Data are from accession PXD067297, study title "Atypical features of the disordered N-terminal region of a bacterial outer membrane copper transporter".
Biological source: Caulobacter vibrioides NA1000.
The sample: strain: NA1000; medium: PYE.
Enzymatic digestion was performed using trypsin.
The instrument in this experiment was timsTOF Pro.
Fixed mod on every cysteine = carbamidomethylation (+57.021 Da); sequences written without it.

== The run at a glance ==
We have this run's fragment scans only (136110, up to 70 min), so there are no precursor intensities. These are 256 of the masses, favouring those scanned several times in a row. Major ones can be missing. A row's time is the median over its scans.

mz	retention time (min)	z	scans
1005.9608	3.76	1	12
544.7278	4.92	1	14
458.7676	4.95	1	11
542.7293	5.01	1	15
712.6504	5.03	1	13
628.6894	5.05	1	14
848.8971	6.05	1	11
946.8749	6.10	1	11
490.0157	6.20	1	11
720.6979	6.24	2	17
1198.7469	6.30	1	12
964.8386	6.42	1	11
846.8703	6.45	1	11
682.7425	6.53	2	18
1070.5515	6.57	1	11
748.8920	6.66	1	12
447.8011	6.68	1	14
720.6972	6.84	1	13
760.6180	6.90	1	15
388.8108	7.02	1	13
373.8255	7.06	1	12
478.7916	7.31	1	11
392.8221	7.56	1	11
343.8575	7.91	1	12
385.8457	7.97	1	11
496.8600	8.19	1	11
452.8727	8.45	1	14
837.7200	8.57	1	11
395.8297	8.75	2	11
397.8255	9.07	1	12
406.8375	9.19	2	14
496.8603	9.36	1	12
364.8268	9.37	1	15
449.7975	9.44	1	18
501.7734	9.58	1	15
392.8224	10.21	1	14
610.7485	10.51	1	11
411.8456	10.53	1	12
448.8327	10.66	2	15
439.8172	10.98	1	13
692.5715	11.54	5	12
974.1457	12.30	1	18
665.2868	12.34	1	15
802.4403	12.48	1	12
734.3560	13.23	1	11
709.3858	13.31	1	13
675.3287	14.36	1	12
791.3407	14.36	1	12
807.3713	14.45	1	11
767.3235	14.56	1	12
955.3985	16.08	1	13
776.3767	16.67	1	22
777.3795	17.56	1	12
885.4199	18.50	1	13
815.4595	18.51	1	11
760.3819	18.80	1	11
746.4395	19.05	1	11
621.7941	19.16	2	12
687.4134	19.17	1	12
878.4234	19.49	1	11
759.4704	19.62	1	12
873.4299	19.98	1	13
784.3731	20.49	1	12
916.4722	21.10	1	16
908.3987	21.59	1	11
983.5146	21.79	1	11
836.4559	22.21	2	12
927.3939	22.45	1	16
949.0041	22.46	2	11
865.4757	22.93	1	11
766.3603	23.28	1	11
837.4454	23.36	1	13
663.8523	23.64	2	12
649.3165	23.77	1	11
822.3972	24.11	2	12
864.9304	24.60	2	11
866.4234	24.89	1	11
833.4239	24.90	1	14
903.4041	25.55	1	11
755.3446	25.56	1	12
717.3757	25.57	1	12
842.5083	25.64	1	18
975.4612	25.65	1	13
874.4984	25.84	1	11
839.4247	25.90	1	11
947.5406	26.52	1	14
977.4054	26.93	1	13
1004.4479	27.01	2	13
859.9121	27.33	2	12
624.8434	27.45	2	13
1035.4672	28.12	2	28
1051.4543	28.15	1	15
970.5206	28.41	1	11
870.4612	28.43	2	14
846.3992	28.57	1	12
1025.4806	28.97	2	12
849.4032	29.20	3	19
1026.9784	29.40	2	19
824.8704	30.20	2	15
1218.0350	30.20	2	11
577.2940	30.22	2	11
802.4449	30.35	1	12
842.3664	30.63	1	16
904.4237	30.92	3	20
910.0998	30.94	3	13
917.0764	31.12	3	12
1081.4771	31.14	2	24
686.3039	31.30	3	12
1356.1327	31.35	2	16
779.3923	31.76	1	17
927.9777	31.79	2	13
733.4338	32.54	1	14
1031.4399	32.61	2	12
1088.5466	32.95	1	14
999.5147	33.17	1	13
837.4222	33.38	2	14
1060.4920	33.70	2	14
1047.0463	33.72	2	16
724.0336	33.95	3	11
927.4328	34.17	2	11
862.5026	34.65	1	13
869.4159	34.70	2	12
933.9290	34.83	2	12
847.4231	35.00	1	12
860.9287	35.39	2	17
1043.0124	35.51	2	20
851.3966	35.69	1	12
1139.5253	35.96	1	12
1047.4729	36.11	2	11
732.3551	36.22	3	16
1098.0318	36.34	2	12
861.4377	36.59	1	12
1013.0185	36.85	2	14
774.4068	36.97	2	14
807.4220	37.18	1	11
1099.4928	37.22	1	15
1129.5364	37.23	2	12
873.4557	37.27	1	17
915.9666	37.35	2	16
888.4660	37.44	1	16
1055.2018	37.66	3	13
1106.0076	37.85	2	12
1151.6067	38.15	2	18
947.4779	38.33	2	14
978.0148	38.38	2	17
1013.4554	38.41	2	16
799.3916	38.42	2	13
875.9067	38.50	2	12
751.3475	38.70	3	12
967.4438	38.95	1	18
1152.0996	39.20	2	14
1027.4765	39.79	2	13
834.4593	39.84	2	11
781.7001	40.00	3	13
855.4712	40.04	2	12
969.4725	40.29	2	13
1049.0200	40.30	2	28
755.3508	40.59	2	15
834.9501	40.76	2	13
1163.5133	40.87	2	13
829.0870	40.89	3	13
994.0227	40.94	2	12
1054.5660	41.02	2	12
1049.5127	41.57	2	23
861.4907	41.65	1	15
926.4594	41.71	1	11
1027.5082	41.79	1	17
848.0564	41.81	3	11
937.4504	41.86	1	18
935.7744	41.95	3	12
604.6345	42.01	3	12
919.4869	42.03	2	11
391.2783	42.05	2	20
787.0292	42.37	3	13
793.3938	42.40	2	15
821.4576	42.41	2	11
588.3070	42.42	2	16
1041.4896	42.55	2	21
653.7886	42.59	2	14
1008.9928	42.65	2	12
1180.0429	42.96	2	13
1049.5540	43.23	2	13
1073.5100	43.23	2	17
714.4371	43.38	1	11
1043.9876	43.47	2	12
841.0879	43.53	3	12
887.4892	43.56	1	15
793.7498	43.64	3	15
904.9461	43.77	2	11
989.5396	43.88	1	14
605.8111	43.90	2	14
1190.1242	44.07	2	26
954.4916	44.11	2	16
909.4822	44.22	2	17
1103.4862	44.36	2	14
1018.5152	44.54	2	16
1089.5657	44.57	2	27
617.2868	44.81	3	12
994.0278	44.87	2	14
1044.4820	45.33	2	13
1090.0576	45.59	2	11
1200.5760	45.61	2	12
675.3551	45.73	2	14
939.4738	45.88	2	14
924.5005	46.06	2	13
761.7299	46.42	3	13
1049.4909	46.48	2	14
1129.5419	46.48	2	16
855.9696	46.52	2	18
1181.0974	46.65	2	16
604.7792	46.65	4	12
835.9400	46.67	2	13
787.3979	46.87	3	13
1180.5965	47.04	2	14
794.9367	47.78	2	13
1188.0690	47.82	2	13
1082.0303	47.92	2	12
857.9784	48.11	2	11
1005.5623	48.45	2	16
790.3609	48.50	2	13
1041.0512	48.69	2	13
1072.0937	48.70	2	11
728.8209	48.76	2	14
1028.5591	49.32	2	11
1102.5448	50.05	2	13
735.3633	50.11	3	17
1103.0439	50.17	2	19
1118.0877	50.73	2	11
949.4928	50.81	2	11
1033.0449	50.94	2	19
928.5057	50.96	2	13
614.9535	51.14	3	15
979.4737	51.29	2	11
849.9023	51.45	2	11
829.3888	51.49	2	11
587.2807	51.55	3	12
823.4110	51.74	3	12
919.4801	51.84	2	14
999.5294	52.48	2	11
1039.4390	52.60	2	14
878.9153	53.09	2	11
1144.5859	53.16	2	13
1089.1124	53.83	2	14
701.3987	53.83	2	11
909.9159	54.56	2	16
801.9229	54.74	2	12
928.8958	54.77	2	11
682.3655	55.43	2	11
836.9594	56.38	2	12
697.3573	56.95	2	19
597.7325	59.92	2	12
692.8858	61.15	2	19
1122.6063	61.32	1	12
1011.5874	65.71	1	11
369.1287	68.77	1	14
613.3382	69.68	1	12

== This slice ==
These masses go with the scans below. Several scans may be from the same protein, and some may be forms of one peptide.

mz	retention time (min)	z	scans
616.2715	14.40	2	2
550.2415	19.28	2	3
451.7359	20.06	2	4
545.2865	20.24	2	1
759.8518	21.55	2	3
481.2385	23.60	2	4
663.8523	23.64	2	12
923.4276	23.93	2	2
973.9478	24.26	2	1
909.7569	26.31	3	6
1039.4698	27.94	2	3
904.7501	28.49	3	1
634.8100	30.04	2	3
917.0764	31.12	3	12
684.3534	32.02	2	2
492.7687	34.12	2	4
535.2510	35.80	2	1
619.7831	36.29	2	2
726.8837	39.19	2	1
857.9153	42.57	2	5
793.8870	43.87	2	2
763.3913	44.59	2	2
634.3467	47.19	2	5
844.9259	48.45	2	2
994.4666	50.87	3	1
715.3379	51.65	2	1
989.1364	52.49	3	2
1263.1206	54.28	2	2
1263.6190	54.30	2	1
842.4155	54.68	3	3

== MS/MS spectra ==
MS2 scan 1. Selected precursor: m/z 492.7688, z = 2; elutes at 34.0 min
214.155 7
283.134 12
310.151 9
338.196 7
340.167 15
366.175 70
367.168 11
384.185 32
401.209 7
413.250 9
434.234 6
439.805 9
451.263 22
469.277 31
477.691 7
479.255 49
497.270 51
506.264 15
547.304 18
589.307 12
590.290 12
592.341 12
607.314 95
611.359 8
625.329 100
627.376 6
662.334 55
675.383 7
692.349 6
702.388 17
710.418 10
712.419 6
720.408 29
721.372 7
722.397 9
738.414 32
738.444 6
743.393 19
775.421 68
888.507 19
Fragment ions: 625.329 (b6), 607.314 (b6-H2O), 497.270 (internal-PGQTI), 384.185 (internal-PGQT), 738.414 (b7), 720.408 (b7-H2O), 743.393 (y7), 506.264 (b5-H2O), 710.418 (a7), 214.155 (a2)
Possible sequences:
1. QIPGQTILD (prob. 0.70)

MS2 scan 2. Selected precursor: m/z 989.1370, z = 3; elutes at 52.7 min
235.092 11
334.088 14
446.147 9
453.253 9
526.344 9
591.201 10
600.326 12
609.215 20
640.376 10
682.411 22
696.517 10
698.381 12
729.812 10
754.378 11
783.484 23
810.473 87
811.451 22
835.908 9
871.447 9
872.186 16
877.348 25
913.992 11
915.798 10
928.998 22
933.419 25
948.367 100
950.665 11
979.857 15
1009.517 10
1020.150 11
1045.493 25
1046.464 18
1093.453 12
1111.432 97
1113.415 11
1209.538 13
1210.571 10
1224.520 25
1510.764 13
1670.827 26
Fragment ions: 948.367 (y8), 1111.432 (y9), 810.473 (b8), 1670.827 (b16), 1224.520 (y10), 609.215 (y5), 235.092 (y2), 591.201 (y5-H2O), 640.376 (b6)
Possible sequences:
1. VALLQDGIPLNDSGNYAIYPNQQMDSE (prob. 0.90)

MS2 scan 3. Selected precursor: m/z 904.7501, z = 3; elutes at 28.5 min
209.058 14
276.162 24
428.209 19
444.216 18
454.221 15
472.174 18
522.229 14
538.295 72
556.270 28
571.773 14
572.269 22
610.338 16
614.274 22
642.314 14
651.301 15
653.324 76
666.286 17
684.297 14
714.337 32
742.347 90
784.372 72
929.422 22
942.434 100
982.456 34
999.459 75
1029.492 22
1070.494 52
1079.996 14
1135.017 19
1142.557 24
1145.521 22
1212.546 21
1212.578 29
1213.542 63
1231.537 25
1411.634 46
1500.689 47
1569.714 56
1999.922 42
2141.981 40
Fragment ions: 942.434 (y8), 653.324 (y5), 999.459 (y9), 538.295 (y4), 784.372 (y6), 1213.542 (b12-H2O), 1070.494 (y10), 1500.689 (b15), 1411.634 (b14-H2O), 714.337 (b7), 1212.578 (y12), 556.270 (b5), 1231.537 (b12), 276.162 (y2), 1029.492 (b10), 428.209 (b4), 642.314 (y13++)
Possible sequences:
1. VDVNQGTTDVDSPTAAAAGGTMN[Deamidated]YVTR (prob. 0.99)

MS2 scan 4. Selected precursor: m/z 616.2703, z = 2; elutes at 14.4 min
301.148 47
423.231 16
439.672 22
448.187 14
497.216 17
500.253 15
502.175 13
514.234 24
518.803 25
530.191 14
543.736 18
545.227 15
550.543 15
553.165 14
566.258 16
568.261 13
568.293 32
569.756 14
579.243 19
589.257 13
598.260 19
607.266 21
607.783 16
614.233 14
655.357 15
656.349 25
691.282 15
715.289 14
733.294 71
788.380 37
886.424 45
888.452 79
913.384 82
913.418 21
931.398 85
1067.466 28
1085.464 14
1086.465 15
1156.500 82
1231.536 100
Fragment ions: 1231.536 (parent), 931.398 (b8), 1156.500 (b11), 913.384 (b8-H2O), 733.294 (b6), 301.148 (y4), 886.424 (y9), 1067.466 (b10-H2O), 607.266 (parent-H2O++), 1086.465 (b10 13C), 655.357 (y7), 1085.464 (b10), 715.289 (b6-H2O), 569.756 (b11-H2O++)
Possible sequences:
1. EDTCARPTPGAG (prob. 0.99)

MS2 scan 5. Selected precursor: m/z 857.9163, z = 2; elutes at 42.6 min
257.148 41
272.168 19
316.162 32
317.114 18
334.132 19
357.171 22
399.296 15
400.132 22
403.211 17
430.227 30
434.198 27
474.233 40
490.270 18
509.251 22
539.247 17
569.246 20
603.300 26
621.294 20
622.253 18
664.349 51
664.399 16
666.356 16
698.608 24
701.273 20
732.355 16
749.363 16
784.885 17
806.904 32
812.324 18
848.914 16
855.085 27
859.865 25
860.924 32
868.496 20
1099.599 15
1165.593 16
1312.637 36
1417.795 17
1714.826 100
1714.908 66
Fragment ions: 1714.826 (parent), 664.349 (y6), 474.233 (b5), 1312.637 (y12), 434.198 (y3-NH3), 603.300 (b6-H2O), 621.294 (y11++), 539.247 (y10-NH3++), 749.363 (b7), 848.914 (parent-H2O++)
Possible sequences:
1. MSLAAFQSNTGVGFRE (prob. 0.50)

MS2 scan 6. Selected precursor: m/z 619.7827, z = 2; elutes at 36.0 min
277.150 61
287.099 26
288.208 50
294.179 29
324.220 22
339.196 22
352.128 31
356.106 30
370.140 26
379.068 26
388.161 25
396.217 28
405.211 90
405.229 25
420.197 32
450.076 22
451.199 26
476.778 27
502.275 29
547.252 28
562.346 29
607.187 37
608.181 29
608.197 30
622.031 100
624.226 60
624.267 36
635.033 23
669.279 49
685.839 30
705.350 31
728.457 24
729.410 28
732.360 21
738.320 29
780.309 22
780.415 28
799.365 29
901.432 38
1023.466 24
Fragment ions: 405.211 (b3), 277.150 (b2), 624.226 (y6), 901.432 (b8), 607.187 (y6-NH3), 502.275 (b4), 287.099 (internal-GDN)
Possible sequences:
1. IYQPIGDNGDF (prob. 0.98)

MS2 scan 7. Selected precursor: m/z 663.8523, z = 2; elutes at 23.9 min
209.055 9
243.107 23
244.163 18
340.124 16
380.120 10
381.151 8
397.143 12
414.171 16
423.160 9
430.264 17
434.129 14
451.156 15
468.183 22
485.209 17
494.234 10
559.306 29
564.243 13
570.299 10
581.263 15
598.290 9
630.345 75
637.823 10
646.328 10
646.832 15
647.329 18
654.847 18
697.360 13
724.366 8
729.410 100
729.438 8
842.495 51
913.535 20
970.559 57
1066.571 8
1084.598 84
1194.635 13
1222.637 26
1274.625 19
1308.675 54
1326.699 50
Fragment ions: 729.410 (y7), 1084.598 (y11), 630.345 (y6), 970.559 (y10), 842.495 (y8), 1326.699 (parent), 559.306 (y5), 243.107 (b2), 468.183 (b5-NH3), 913.535 (y9), 654.847 (parent-H2O++), 244.163 (y2), 430.264 (y4), 485.209 (b5), 340.124 (b3-NH3), 414.171 (b4), 581.263 (b6-NH3), 697.360 (b7), 1194.635 (y12-H2O), 397.143 (b4-NH3), 570.299 (a6), 598.290 (b6), 1066.571 (y11-H2O)
Possible sequences:
1. NQNGAIVAQ[Deamidated]SVPK (prob. 0.99)

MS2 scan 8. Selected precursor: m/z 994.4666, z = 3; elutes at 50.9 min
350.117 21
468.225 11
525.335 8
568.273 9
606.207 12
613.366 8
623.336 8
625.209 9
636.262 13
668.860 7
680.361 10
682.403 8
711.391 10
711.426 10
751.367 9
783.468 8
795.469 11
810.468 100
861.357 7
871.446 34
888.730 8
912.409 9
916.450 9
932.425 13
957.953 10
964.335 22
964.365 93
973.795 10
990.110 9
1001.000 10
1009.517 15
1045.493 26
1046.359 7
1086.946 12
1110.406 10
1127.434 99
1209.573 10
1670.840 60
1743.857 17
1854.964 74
Against scan 2, this peptide measures about 15.99 Da heavier. Recurring here: that scan's b8 and b16. Shifted by that mass: scan 2's y5 to 625.209, y8 to 964.365, y9 to 1127.434.
Fragment ions: 810.468 (b8), 1127.434 (y9), 964.365 (y8), 1854.964 (b18), 1670.840 (b16), 350.117 (y3), 680.361 (b7-NH3), 1110.406 (y9-NH3), 625.209 (y5), 623.336 (b6-NH3), 525.335 (b5)
Possible sequences:
1. VALLQDGIPLNDSGNYAIYPNQQM[Oxidation]DSE (prob. 0.90)

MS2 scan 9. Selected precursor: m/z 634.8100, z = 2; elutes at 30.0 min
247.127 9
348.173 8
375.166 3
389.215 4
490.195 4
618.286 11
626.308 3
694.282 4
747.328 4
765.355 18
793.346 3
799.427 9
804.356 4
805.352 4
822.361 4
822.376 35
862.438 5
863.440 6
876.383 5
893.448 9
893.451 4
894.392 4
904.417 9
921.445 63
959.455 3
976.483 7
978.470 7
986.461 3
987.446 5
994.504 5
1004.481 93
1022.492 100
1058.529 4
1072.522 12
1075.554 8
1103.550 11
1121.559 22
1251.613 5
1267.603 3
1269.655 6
Fragment ions: 1022.492 (b9), 1004.481 (b9-H2O), 921.445 (b8), 822.376 (b7), 1121.559 (b10), 765.355 (b6), 618.286 (b5), 1103.550 (b10-H2O), 247.127 (y2), 904.417 (b8-NH3), 893.448 (a8), 348.173 (y3), 490.195 (internal-PYND), 805.352 (b7-NH3), 389.215 (b3), 694.282 (internal-PYNDFG), 375.166 (internal-PYN)
Possible sequences:
1. KPYNDFGVTVE (prob. 0.99)

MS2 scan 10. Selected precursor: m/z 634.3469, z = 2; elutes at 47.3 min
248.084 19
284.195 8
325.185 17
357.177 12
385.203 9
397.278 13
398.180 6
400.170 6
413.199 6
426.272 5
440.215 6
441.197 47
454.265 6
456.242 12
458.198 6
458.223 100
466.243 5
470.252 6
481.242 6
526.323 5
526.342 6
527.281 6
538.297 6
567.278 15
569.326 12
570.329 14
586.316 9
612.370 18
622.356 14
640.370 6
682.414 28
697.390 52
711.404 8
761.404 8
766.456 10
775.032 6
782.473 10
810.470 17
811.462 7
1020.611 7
Fragment ions: 458.223 (y4), 697.390 (b7), 441.197 (y4-NH3), 248.084 (y2), 612.370 (a6), 810.470 (b8), 325.185 (internal-PLN), 622.356 (b6-H2O), 397.278 (b4), 357.177 (internal-LQD), 782.473 (a8), 284.195 (b3), 1020.611 (b10), 640.370 (b6), 440.215 (y4-H2O), 426.272 (internal-ALLQ)
Possible sequences:
1. VALLQDGIPLND (prob. 0.99)

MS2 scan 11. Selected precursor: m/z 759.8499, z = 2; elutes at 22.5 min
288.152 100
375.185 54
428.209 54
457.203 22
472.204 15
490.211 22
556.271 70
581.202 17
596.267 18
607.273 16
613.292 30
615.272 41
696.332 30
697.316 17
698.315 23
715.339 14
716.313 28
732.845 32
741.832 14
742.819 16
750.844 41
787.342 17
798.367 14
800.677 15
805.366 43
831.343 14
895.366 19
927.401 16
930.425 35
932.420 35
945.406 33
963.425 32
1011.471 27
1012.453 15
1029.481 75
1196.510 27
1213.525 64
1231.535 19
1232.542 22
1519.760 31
Against scan 3, this peptide measures about 1193.54 Da lighter. Recurring here: that scan's b4, b5, b10 and b12.
Fragment ions: 288.152 (y3), 1029.481 (b10), 556.271 (b5), 1213.525 (b12-H2O), 428.209 (b4), 375.185 (y4), 805.366 (y8), 750.844 (parent-H2O++), 930.425 (b9), 945.406 (y10-H2O), 963.425 (y10), 696.332 (b7-H2O), 613.292 (b6), 1011.471 (b10-H2O), 1232.542 (b12 13C), 457.203 (internal-DVNQ), 490.211 (y5), 1231.535 (b12), 596.267 (b6-NH3), 787.342 (y8-H2O), 697.316 (b7-NH3), 472.204 (y5-H2O), 1012.453 (b10-NH3), 798.367 (b8-NH3)
Possible sequences:
1. VDVNQGTTDVDSPTA (prob. 0.99)

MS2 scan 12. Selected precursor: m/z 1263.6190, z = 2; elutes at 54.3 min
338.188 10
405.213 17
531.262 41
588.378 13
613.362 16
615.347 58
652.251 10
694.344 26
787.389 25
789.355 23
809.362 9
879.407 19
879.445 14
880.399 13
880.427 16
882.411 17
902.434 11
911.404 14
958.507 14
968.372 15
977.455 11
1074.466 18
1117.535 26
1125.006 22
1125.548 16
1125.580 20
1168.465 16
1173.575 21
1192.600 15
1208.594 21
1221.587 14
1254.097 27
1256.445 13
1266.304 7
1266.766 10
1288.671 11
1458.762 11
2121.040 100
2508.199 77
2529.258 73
Fragment ions: 615.347 (b5), 531.262 (y4), 787.389 (b7), 879.407 (y7), 1074.466 (b10), 405.213 (b3), 1125.548 (y20++), 1192.600 (y10), 1288.671 (y11-NH3), 902.434 (b8)
Possible sequences:
1. IYQPIGDN[Deamidated]GDFISLIANYNQNR (prob. 0.65)
2. IYQPIGDNGDFISLIANYNQNR picked at isotope +1 (prob. 0.20)

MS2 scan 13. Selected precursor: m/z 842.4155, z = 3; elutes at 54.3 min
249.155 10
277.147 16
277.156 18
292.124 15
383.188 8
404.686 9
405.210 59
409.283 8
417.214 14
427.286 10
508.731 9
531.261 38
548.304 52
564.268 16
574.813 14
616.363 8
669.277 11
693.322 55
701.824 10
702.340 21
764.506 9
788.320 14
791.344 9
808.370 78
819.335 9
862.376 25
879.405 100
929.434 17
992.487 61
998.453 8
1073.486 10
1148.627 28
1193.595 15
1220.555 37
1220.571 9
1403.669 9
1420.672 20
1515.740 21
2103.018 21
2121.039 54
Fragment ions: 879.405 (y7), 808.370 (y6), 992.487 (y8), 405.210 (b3), 2121.039 (y19), 531.261 (y4), 1220.555 (b11), 862.376 (y7-NH3), 1515.740 (b14-H2O), 2103.018 (y19-H2O), 1420.672 (b13), 277.156 (b2), 417.214 (y3), 249.155 (a2), 1073.486 (b10), 404.686 (y6++), 791.344 (y6-NH3)
Possible sequences:
1. IYQPIGDNGDFISLIANYNQNR (prob. 0.90)

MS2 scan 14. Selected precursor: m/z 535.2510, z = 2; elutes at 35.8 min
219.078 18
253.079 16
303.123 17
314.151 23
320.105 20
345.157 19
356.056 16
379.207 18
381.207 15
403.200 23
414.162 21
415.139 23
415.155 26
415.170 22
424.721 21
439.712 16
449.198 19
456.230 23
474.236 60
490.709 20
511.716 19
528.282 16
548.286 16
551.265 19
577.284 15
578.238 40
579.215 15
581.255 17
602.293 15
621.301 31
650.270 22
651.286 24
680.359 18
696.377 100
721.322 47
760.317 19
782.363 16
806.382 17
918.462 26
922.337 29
Fragment ions: 474.236 (b5), 721.322 (y7-NH3), 621.301 (b6), 314.151 (b3-H2O), 403.200 (b4), 456.230 (b5-H2O), 650.270 (y6-NH3), 449.198 (y4), 219.078 (b2)
Possible sequences:
1. MSLAAFQSNT (prob. 0.60)

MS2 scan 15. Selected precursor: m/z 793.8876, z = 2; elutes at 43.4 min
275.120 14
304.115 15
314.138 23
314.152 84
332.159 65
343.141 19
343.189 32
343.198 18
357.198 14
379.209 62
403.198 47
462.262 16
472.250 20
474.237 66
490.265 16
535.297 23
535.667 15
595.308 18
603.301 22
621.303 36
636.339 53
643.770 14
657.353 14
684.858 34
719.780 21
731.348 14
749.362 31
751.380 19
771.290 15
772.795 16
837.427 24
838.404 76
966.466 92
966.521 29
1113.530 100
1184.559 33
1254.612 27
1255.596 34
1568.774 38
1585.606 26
Fragment ions: 1113.530 (y10), 966.466 (y9), 314.152 (b3-H2O), 838.404 (y8), 474.237 (b5), 332.159 (b3), 379.209 (y3), 636.339 (y6), 403.198 (b4), 621.303 (b6), 1255.596 (y12), 684.858 (y13++), 1184.559 (y11), 749.362 (b7), 535.297 (y5), 603.301 (b6-H2O), 751.380 (y7), 343.198 (internal-SLAA), 304.115 (internal-SN[Deamidated]T), 731.348 (b7-H2O)
Possible sequences:
1. MSLAAFQSN[Deamidated]TGVGFR (prob. 0.99)

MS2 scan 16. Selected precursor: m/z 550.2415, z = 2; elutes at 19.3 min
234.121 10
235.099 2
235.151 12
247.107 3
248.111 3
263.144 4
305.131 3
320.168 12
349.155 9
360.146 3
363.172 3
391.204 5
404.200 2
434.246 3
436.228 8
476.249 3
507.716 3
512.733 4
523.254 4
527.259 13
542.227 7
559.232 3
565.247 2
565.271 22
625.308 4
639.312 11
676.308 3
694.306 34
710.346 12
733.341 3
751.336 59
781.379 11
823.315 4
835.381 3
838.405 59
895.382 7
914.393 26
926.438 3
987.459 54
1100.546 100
Fragment ions: 751.336 (y6), 694.306 (y5), 914.393 (y7), 565.271 (y4), 349.155 (b3), 436.228 (y3), 512.733 (y8-H2O++), 676.308 (y5-H2O)
Possible sequences:
1. GQYGEENFR (prob. 0.99)

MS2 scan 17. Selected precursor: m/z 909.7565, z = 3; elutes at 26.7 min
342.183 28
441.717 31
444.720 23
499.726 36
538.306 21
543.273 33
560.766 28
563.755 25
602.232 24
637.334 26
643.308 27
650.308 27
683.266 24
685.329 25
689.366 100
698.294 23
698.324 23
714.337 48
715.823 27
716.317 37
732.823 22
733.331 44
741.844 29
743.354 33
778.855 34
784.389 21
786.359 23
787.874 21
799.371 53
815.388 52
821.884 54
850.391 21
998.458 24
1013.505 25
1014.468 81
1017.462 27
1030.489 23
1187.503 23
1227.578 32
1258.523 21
Compared with scan 3, the neutral mass is about 15.02 Da heavier. Recurring here: that scan's b7 and y4. Shifted by that mass: scan 3's y9 to 1014.468, y12 to 1227.578.
Fragment ions: 1014.468 (y9), 799.371 (y6), 815.388 (b8), 714.337 (b7), 1227.578 (y12), 441.717 (y7-H2O++), 998.458 (y20-H2O++), 538.306 (y4)
Possible sequences:
1. VDVNQGTTDVDSPTAAAAGGTM[Oxidation]NYVTR (prob. 0.60)

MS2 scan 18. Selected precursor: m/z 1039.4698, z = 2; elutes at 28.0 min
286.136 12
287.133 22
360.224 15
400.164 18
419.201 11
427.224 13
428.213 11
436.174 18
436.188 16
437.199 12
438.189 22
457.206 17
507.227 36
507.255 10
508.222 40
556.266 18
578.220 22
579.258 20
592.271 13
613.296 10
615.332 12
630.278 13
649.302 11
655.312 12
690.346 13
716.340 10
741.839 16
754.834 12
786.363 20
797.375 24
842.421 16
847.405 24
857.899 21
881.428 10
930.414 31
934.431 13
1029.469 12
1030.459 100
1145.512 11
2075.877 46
Against scan 11, this peptide measures about 559.24 Da heavier. Recurring here: that scan's b4, b5, b6, b9 and b10. Moved by the same mass: that scan's y3 to 847.405 (y10 here), y4 to 934.431 (y11 here).
Fragment ions: 1030.459 (parent-H2O++), 507.227 (y6), 930.414 (b9), 847.405 (y10), 797.375 (b8-H2O), 556.266 (b5), 457.206 (internal-DVNQ), 436.188 (y5), 934.431 (y11), 1029.469 (b10), 649.302 (y8), 428.213 (b4), 613.296 (b6)
Possible sequences:
1. VDVNQGTTDVDSPTAAAAGGTM (prob. 0.90)

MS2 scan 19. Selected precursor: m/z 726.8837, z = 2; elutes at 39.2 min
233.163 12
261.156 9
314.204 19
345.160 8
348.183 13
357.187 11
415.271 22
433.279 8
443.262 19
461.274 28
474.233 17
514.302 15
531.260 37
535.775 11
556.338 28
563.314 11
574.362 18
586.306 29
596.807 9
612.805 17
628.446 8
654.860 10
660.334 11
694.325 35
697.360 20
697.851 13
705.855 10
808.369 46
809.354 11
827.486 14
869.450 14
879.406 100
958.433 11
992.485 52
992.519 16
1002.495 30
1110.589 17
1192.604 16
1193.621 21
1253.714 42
Against scan 13, the neutral mass is about 1072.47 Da lighter. Recurring here: scan 13's y4, y6, y7 and y8.
Fragment ions: 879.406 (y7), 992.485 (y8), 808.369 (y6), 531.260 (y4), 694.325 (y5), 461.274 (b4), 443.262 (b4-H2O), 314.204 (internal-ISL), 574.362 (b5), 1192.604 (y10), 233.163 (a2), 596.807 (y10++), 261.156 (b2), 433.279 (a4)
Possible sequences:
1. FISLIANYNQNR (prob. 0.99)

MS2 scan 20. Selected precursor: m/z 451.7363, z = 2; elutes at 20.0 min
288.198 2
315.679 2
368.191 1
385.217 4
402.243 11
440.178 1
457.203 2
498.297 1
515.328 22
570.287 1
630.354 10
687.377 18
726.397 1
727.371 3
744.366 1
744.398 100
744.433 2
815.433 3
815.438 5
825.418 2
Fragment ions: 744.398 (y7), 515.328 (y4), 687.377 (y6), 402.243 (y3), 630.354 (y5), 815.438 (y8), 385.217 (y3-NH3), 727.371 (y7-NH3), 288.198 (y2), 315.679 (y5++), 726.397 (y7-H2O), 498.297 (y4-NH3)
Possible sequences:
1. SAGGDINIR (prob. 0.99)

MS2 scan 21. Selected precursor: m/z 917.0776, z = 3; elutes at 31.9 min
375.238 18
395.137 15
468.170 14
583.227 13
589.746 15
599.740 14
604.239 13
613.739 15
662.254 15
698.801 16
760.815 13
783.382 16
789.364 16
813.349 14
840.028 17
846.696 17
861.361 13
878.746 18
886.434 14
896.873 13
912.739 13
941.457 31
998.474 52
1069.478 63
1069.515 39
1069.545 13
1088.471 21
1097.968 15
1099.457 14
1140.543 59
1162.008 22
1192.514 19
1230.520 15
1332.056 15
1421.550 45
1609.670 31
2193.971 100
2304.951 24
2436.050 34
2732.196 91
Fragment ions: 2193.971 (y22), 1140.543 (y11), 998.474 (y9), 1069.515 (y10), 2436.050 (y24), 1609.670 (b16), 941.457 (y8), 2304.951 (y23-NH3), 1088.471 (y22-H2O++), 375.238 (y3), 783.382 (y6)
Possible sequences:
1. VDVNQGTTDVDSPTAAAAGGTMNYVTR, carrying a calcium ion in place of two protons (+37.947 Da) at an undetermined site (prob. 0.40)

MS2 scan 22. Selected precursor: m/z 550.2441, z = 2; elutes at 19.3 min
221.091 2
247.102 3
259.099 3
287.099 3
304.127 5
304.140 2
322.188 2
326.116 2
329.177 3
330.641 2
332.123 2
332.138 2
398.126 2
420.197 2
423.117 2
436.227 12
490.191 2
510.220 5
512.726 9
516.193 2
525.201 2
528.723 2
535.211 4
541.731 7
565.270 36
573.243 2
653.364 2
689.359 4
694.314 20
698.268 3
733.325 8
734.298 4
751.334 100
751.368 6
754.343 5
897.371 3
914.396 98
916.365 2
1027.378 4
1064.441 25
Same precursor as scan 16 and at about the same time. Shared peaks include scan 16's y3, y4, y5, y6 and y7.
Fragment ions: 751.334 (y6), 914.396 (y7), 565.270 (y4), 694.314 (y5), 436.227 (y3), 512.726 (y8-H2O++), 733.325 (y6-H2O), 541.731 (parent-NH3++), 734.298 (y6-NH3), 535.211 (b5), 897.371 (y7-NH3), 332.123 (b3-NH3), 322.188 (y2), 221.091 (internal-YG)
Possible sequences:
1. GQYGEENFR (prob. 0.99)

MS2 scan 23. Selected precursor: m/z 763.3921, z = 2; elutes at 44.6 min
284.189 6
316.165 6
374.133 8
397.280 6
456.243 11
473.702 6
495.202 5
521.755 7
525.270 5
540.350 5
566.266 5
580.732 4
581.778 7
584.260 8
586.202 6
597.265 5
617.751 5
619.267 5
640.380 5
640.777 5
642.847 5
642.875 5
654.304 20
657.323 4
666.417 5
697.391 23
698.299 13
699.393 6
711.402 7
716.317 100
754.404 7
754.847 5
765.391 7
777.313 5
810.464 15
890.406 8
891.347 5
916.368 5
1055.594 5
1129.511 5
Relative to scan 10, this peptide measures about 258.09 Da heavier. Recurring here: that scan's b4, b7 and b8. Moved by the same mass: that scan's y4 to 716.317 (y7 here).
Fragment ions: 716.317 (y7), 697.391 (b7), 810.464 (b8), 698.299 (y7-H2O), 374.133 (y4-H2O), 397.280 (b4), 1129.511 (y11), 619.267 (y6)
Possible sequences:
1. VALLQDGIPLNDSGN (prob. 0.80)

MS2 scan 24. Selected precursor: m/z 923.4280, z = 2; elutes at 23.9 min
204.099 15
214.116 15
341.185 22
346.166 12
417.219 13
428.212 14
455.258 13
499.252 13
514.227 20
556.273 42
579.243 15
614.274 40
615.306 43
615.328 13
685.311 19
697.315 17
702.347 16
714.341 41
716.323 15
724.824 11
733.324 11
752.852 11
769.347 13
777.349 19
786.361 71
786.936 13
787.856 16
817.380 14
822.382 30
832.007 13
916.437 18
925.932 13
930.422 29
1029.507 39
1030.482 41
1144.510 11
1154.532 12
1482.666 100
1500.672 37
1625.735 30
Compared with scan 18, the neutral mass is about 232.08 Da lighter. The peaks in common include scan 18's b4, b5 and b9. Moved by the same mass: that scan's y5 to 204.099 (y3 here), y11 to 702.347 (y9 here).
Fragment ions: 1482.666 (b15-H2O), 615.306 (y8), 556.273 (b5), 714.341 (b7), 1500.672 (b15), 1625.735 (b17-NH3), 930.422 (b9), 341.185 (internal-PTAA), 916.437 (y11), 697.315 (b7-NH3), 702.347 (y9), 204.099 (y3), 817.380 (y10), 428.212 (b4), 346.166 (y5), 1144.510 (b11)
Possible sequences:
1. VDVNQGTTDVDSPTAAAAGG (prob. 0.90)

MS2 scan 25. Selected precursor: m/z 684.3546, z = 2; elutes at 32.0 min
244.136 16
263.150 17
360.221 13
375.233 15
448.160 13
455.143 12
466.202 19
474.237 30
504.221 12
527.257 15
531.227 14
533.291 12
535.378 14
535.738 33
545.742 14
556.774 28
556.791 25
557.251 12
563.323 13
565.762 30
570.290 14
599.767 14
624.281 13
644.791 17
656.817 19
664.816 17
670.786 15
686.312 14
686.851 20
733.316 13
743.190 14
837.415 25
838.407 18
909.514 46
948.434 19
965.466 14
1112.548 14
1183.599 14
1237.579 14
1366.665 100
Fragment ions: 474.237 (y9-H2O++), 556.774 (y10++), 837.415 (y8), 948.434 (y9-NH3), 1112.548 (y10), 965.466 (y9), 1183.599 (y11), 1237.579 (y12-NH3)
Possible sequences:
1. LAAFQSNTGVGFR (prob. 0.80)

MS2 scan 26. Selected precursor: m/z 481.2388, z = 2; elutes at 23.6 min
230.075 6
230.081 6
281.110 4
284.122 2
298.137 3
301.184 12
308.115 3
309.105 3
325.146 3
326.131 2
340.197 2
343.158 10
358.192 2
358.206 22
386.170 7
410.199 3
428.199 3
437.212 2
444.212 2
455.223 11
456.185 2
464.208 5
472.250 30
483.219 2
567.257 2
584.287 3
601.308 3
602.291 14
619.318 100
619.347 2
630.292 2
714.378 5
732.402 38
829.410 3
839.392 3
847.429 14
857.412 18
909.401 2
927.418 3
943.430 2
Fragment ions: 619.318 (y6), 732.402 (y7), 472.250 (y5), 358.206 (y4), 602.291 (y6-NH3), 847.429 (y8), 301.184 (y3), 455.223 (y5-NH3), 343.158 (b3), 230.075 (b2), 325.146 (b3-H2O), 829.410 (y8-H2O), 358.192 (y7-NH3++), 326.131 (b3-NH3), 340.197 (y4-H2O)
Possible sequences:
1. NDIFNGPGK (prob. 0.99)

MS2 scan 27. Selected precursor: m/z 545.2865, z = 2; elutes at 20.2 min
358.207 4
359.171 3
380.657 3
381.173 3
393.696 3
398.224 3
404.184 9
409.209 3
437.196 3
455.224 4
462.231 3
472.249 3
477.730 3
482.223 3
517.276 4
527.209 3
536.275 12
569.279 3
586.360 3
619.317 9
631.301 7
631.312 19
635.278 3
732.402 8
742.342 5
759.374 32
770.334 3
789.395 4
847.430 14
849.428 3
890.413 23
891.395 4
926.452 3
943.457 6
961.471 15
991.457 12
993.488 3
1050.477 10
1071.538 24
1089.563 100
Against scan 26, this peptide measures about 128.10 Da heavier. Recurring here: that scan's y4, y5, y6, y7 and y8.
Fragment ions: 1089.563 (parent), 961.471 (y9), 847.430 (y8), 536.275 (parent-H2O++), 619.317 (y6), 732.402 (y7), 943.457 (b9), 455.224 (y5-NH3), 358.207 (y4), 472.249 (y5)
Possible sequences:
1. KNDIFNGPGK (prob. 0.99)

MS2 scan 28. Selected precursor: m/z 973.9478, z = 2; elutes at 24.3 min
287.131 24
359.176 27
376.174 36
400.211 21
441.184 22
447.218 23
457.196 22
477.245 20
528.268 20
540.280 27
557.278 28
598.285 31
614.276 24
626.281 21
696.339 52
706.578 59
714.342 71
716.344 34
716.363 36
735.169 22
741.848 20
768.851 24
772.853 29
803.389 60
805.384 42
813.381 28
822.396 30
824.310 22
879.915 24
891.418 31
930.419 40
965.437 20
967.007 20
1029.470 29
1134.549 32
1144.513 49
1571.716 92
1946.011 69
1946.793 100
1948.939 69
Relative to scan 24, the neutral mass is about 101.04 Da heavier. Recurring here: that scan's b7, b9 and b11. Shifted by that mass: that scan's y8 to 716.363 (y9 here), y9 to 803.389 (y10 here).
Fragment ions: 1571.716 (b16), 714.342 (b7), 803.389 (y10), 696.339 (b7-H2O), 1144.513 (b11), 930.419 (b9), 716.363 (y9), 287.131 (y4-H2O), 447.218 (y6), 965.437 (parent-NH3++)
Possible sequences:
1. VDVNQGTTDVDSPTAAAAGGT (prob. 0.90)

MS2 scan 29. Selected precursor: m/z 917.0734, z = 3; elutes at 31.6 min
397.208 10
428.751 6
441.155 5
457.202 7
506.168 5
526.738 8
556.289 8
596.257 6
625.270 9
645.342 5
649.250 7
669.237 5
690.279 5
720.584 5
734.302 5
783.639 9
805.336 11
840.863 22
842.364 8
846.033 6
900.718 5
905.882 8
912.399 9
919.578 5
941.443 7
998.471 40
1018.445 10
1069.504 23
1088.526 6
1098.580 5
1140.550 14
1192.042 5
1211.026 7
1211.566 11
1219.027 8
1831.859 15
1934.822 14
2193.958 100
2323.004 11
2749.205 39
Fragment ions: none made
Possible sequences: no peptide assigned

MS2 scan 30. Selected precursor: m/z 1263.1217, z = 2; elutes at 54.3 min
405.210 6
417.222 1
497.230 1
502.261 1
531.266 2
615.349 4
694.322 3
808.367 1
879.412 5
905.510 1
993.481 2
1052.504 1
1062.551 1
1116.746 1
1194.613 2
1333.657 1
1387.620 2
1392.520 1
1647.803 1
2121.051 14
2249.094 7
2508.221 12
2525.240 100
Same neutral mass as scan 13, at another charge and at about the same time. Recurring here: scan 13's b3, y3, y4, y6, y7 and y19.
Fragment ions: 2525.240 (parent), 2121.051 (y19), 2249.094 (y20), 405.210 (b3), 879.412 (y7), 615.349 (b5), 694.322 (y5), 531.266 (y4), 417.222 (y3), 1333.657 (b12), 1052.504 (y19-NH3++), 502.261 (b4), 808.367 (y6)
Possible sequences:
1. IYQPIGDNGDFISLIANYNQNR (prob. 0.90)

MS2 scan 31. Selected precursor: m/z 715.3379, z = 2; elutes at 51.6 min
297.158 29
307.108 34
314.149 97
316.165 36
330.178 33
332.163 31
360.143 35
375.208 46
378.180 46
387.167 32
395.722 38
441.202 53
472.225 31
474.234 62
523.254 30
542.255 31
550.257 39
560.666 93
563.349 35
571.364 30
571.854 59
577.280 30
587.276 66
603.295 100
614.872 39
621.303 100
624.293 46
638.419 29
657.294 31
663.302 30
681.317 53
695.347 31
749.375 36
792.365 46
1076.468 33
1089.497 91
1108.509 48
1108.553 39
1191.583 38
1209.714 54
Relative to scan 15, the neutral mass is about 157.10 Da lighter. Shared peaks include that scan's b3, b5, b6 and b7. Moved by the same mass: that scan's y8 to 681.317 (y7 here).
Fragment ions: 603.295 (b6-H2O), 621.303 (b6), 314.149 (b3-H2O), 474.234 (b5), 681.317 (y7), 1108.509 (b11), 749.375 (b7), 332.163 (b3), 663.302 (y7-H2O)
Possible sequences:
1. MSLAAFQSNTGVGF (prob. 0.80)

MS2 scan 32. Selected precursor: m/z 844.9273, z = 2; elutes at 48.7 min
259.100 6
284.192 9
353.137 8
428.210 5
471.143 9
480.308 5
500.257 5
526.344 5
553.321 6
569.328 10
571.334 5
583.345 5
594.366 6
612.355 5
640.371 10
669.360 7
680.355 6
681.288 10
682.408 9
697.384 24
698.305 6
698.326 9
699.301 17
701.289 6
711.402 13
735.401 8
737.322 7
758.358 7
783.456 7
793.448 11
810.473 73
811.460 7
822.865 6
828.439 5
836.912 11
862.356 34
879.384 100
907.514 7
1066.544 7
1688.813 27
Compared with scan 10, the neutral mass is about 421.16 Da heavier. Recurring here: scan 10's b3, b6, b7 and b8. Moved by the same mass: scan 10's y4 to 879.384 (y8 here).
Fragment ions: 879.384 (y8), 810.473 (b8), 862.356 (y8-NH3), 697.384 (b7), 793.448 (b8-NH3), 640.371 (b6), 284.192 (b3), 907.514 (b9), 680.355 (b7-NH3)
Possible sequences:
1. VALLQDGIPLNDSGNY (prob. 0.90)

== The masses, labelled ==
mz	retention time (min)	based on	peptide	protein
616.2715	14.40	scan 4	EDTCARPTPGAG	TonB-dependent receptor (A0A0H3C4Q2)
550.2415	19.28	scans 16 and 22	GQYGEENFR	TonB-dependent receptor (A0A0H3C4Q2)
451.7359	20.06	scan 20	SAGGDINIR	TonB-dependent receptor (A0A0H3C4Q2)
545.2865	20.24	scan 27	KNDIFNGPGK	TonB-dependent receptor (A0A0H3C4Q2)
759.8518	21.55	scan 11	VDVNQGTTDVDSPTA	TonB-dependent receptor (A0A0H3C4Q2)
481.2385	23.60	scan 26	NDIFNGPGK	TonB-dependent receptor (A0A0H3C4Q2)
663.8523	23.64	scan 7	NQNGAIVAQ[Deamidated]SVPK	TonB-dependent receptor (A0A0H3C4Q2)
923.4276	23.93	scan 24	VDVNQGTTDVDSPTAAAAGG	TonB-dependent receptor (A0A0H3C4Q2)
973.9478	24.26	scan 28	VDVNQGTTDVDSPTAAAAGGT	TonB-dependent receptor (A0A0H3C4Q2)
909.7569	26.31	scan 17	VDVNQGTTDVDSPTAAAAGGTM[Oxidation]NYVTR (uncertain)	TonB-dependent receptor (A0A0H3C4Q2), if the peptide is right
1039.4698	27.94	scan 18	VDVNQGTTDVDSPTAAAAGGTM	TonB-dependent receptor (A0A0H3C4Q2)
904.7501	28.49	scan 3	VDVNQGTTDVDSPTAAAAGGTMN[Deamidated]YVTR	TonB-dependent receptor (A0A0H3C4Q2)
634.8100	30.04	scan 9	KPYNDFGVTVE	TonB-dependent receptor (A0A0H3C4Q2)
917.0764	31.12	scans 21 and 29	VDVNQGTTDVDSPTAAAAGGTMNYVTR and a calcium ion in place of two protons (+37.947 Da), position not fixed by the fragments (only a guess)	TonB-dependent receptor (A0A0H3C4Q2), if the peptide is right
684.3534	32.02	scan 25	LAAFQSNTGVGFR (uncertain)	TonB-dependent receptor (A0A0H3C4Q2), if the peptide is right
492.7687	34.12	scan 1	QIPGQTILD (uncertain)	TonB-dependent receptor (A0A0H3C4Q2), if the peptide is right
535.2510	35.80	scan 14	MSLAAFQSNT (uncertain)	TonB-dependent receptor (A0A0H3C4Q2), if the peptide is right
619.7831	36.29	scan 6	IYQPIGDNGDF	TonB-dependent receptor (A0A0H3C4Q2)
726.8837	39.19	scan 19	FISLIANYNQNR	TonB-dependent receptor (A0A0H3C4Q2)
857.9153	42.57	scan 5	MSLAAFQSNTGVGFRE (uncertain)	TonB-dependent receptor (A0A0H3C4Q2), if the peptide is right
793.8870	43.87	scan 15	MSLAAFQSN[Deamidated]TGVGFR	TonB-dependent receptor (A0A0H3C4Q2)
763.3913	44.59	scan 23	VALLQDGIPLNDSGN (uncertain)	TonB-dependent receptor (A0A0H3C4Q2), if the peptide is right
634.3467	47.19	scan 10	VALLQDGIPLND	TonB-dependent receptor (A0A0H3C4Q2)
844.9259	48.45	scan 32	VALLQDGIPLNDSGNY	TonB-dependent receptor (A0A0H3C4Q2)
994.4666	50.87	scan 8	VALLQDGIPLNDSGNYAIYPNQQM[Oxidation]DSE	TonB-dependent receptor (A0A0H3C4Q2)
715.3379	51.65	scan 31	MSLAAFQSNTGVGF (uncertain)	TonB-dependent receptor (A0A0H3C4Q2), if the peptide is right
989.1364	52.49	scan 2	VALLQDGIPLNDSGNYAIYPNQQMDSE	TonB-dependent receptor (A0A0H3C4Q2)
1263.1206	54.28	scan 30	IYQPIGDNGDFISLIANYNQNR	TonB-dependent receptor (A0A0H3C4Q2)
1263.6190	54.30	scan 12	IYQPIGDN[Deamidated]GDFISLIANYNQNR (uncertain)	TonB-dependent receptor (A0A0H3C4Q2)
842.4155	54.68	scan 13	IYQPIGDNGDFISLIANYNQNR	TonB-dependent receptor (A0A0H3C4Q2)

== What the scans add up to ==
- Scans 2, 3, 4, 6, 7, 8, 9, 10, 11, 12, 13, 15, 16, 18, 19, 20, 22, 24, 26, 27, 28, 30 and 32: 19 peptides of TonB-dependent receptor (CCNA_00210, A0A0H3C4Q2). These scans cover residues 45-57, 96-104, 111-137, 142-188, 214-223, 233-254 and 261-287 of its 803 residues. Scans 1, 5, 14, 17, 21, 23, 25 and 31 may belong here too.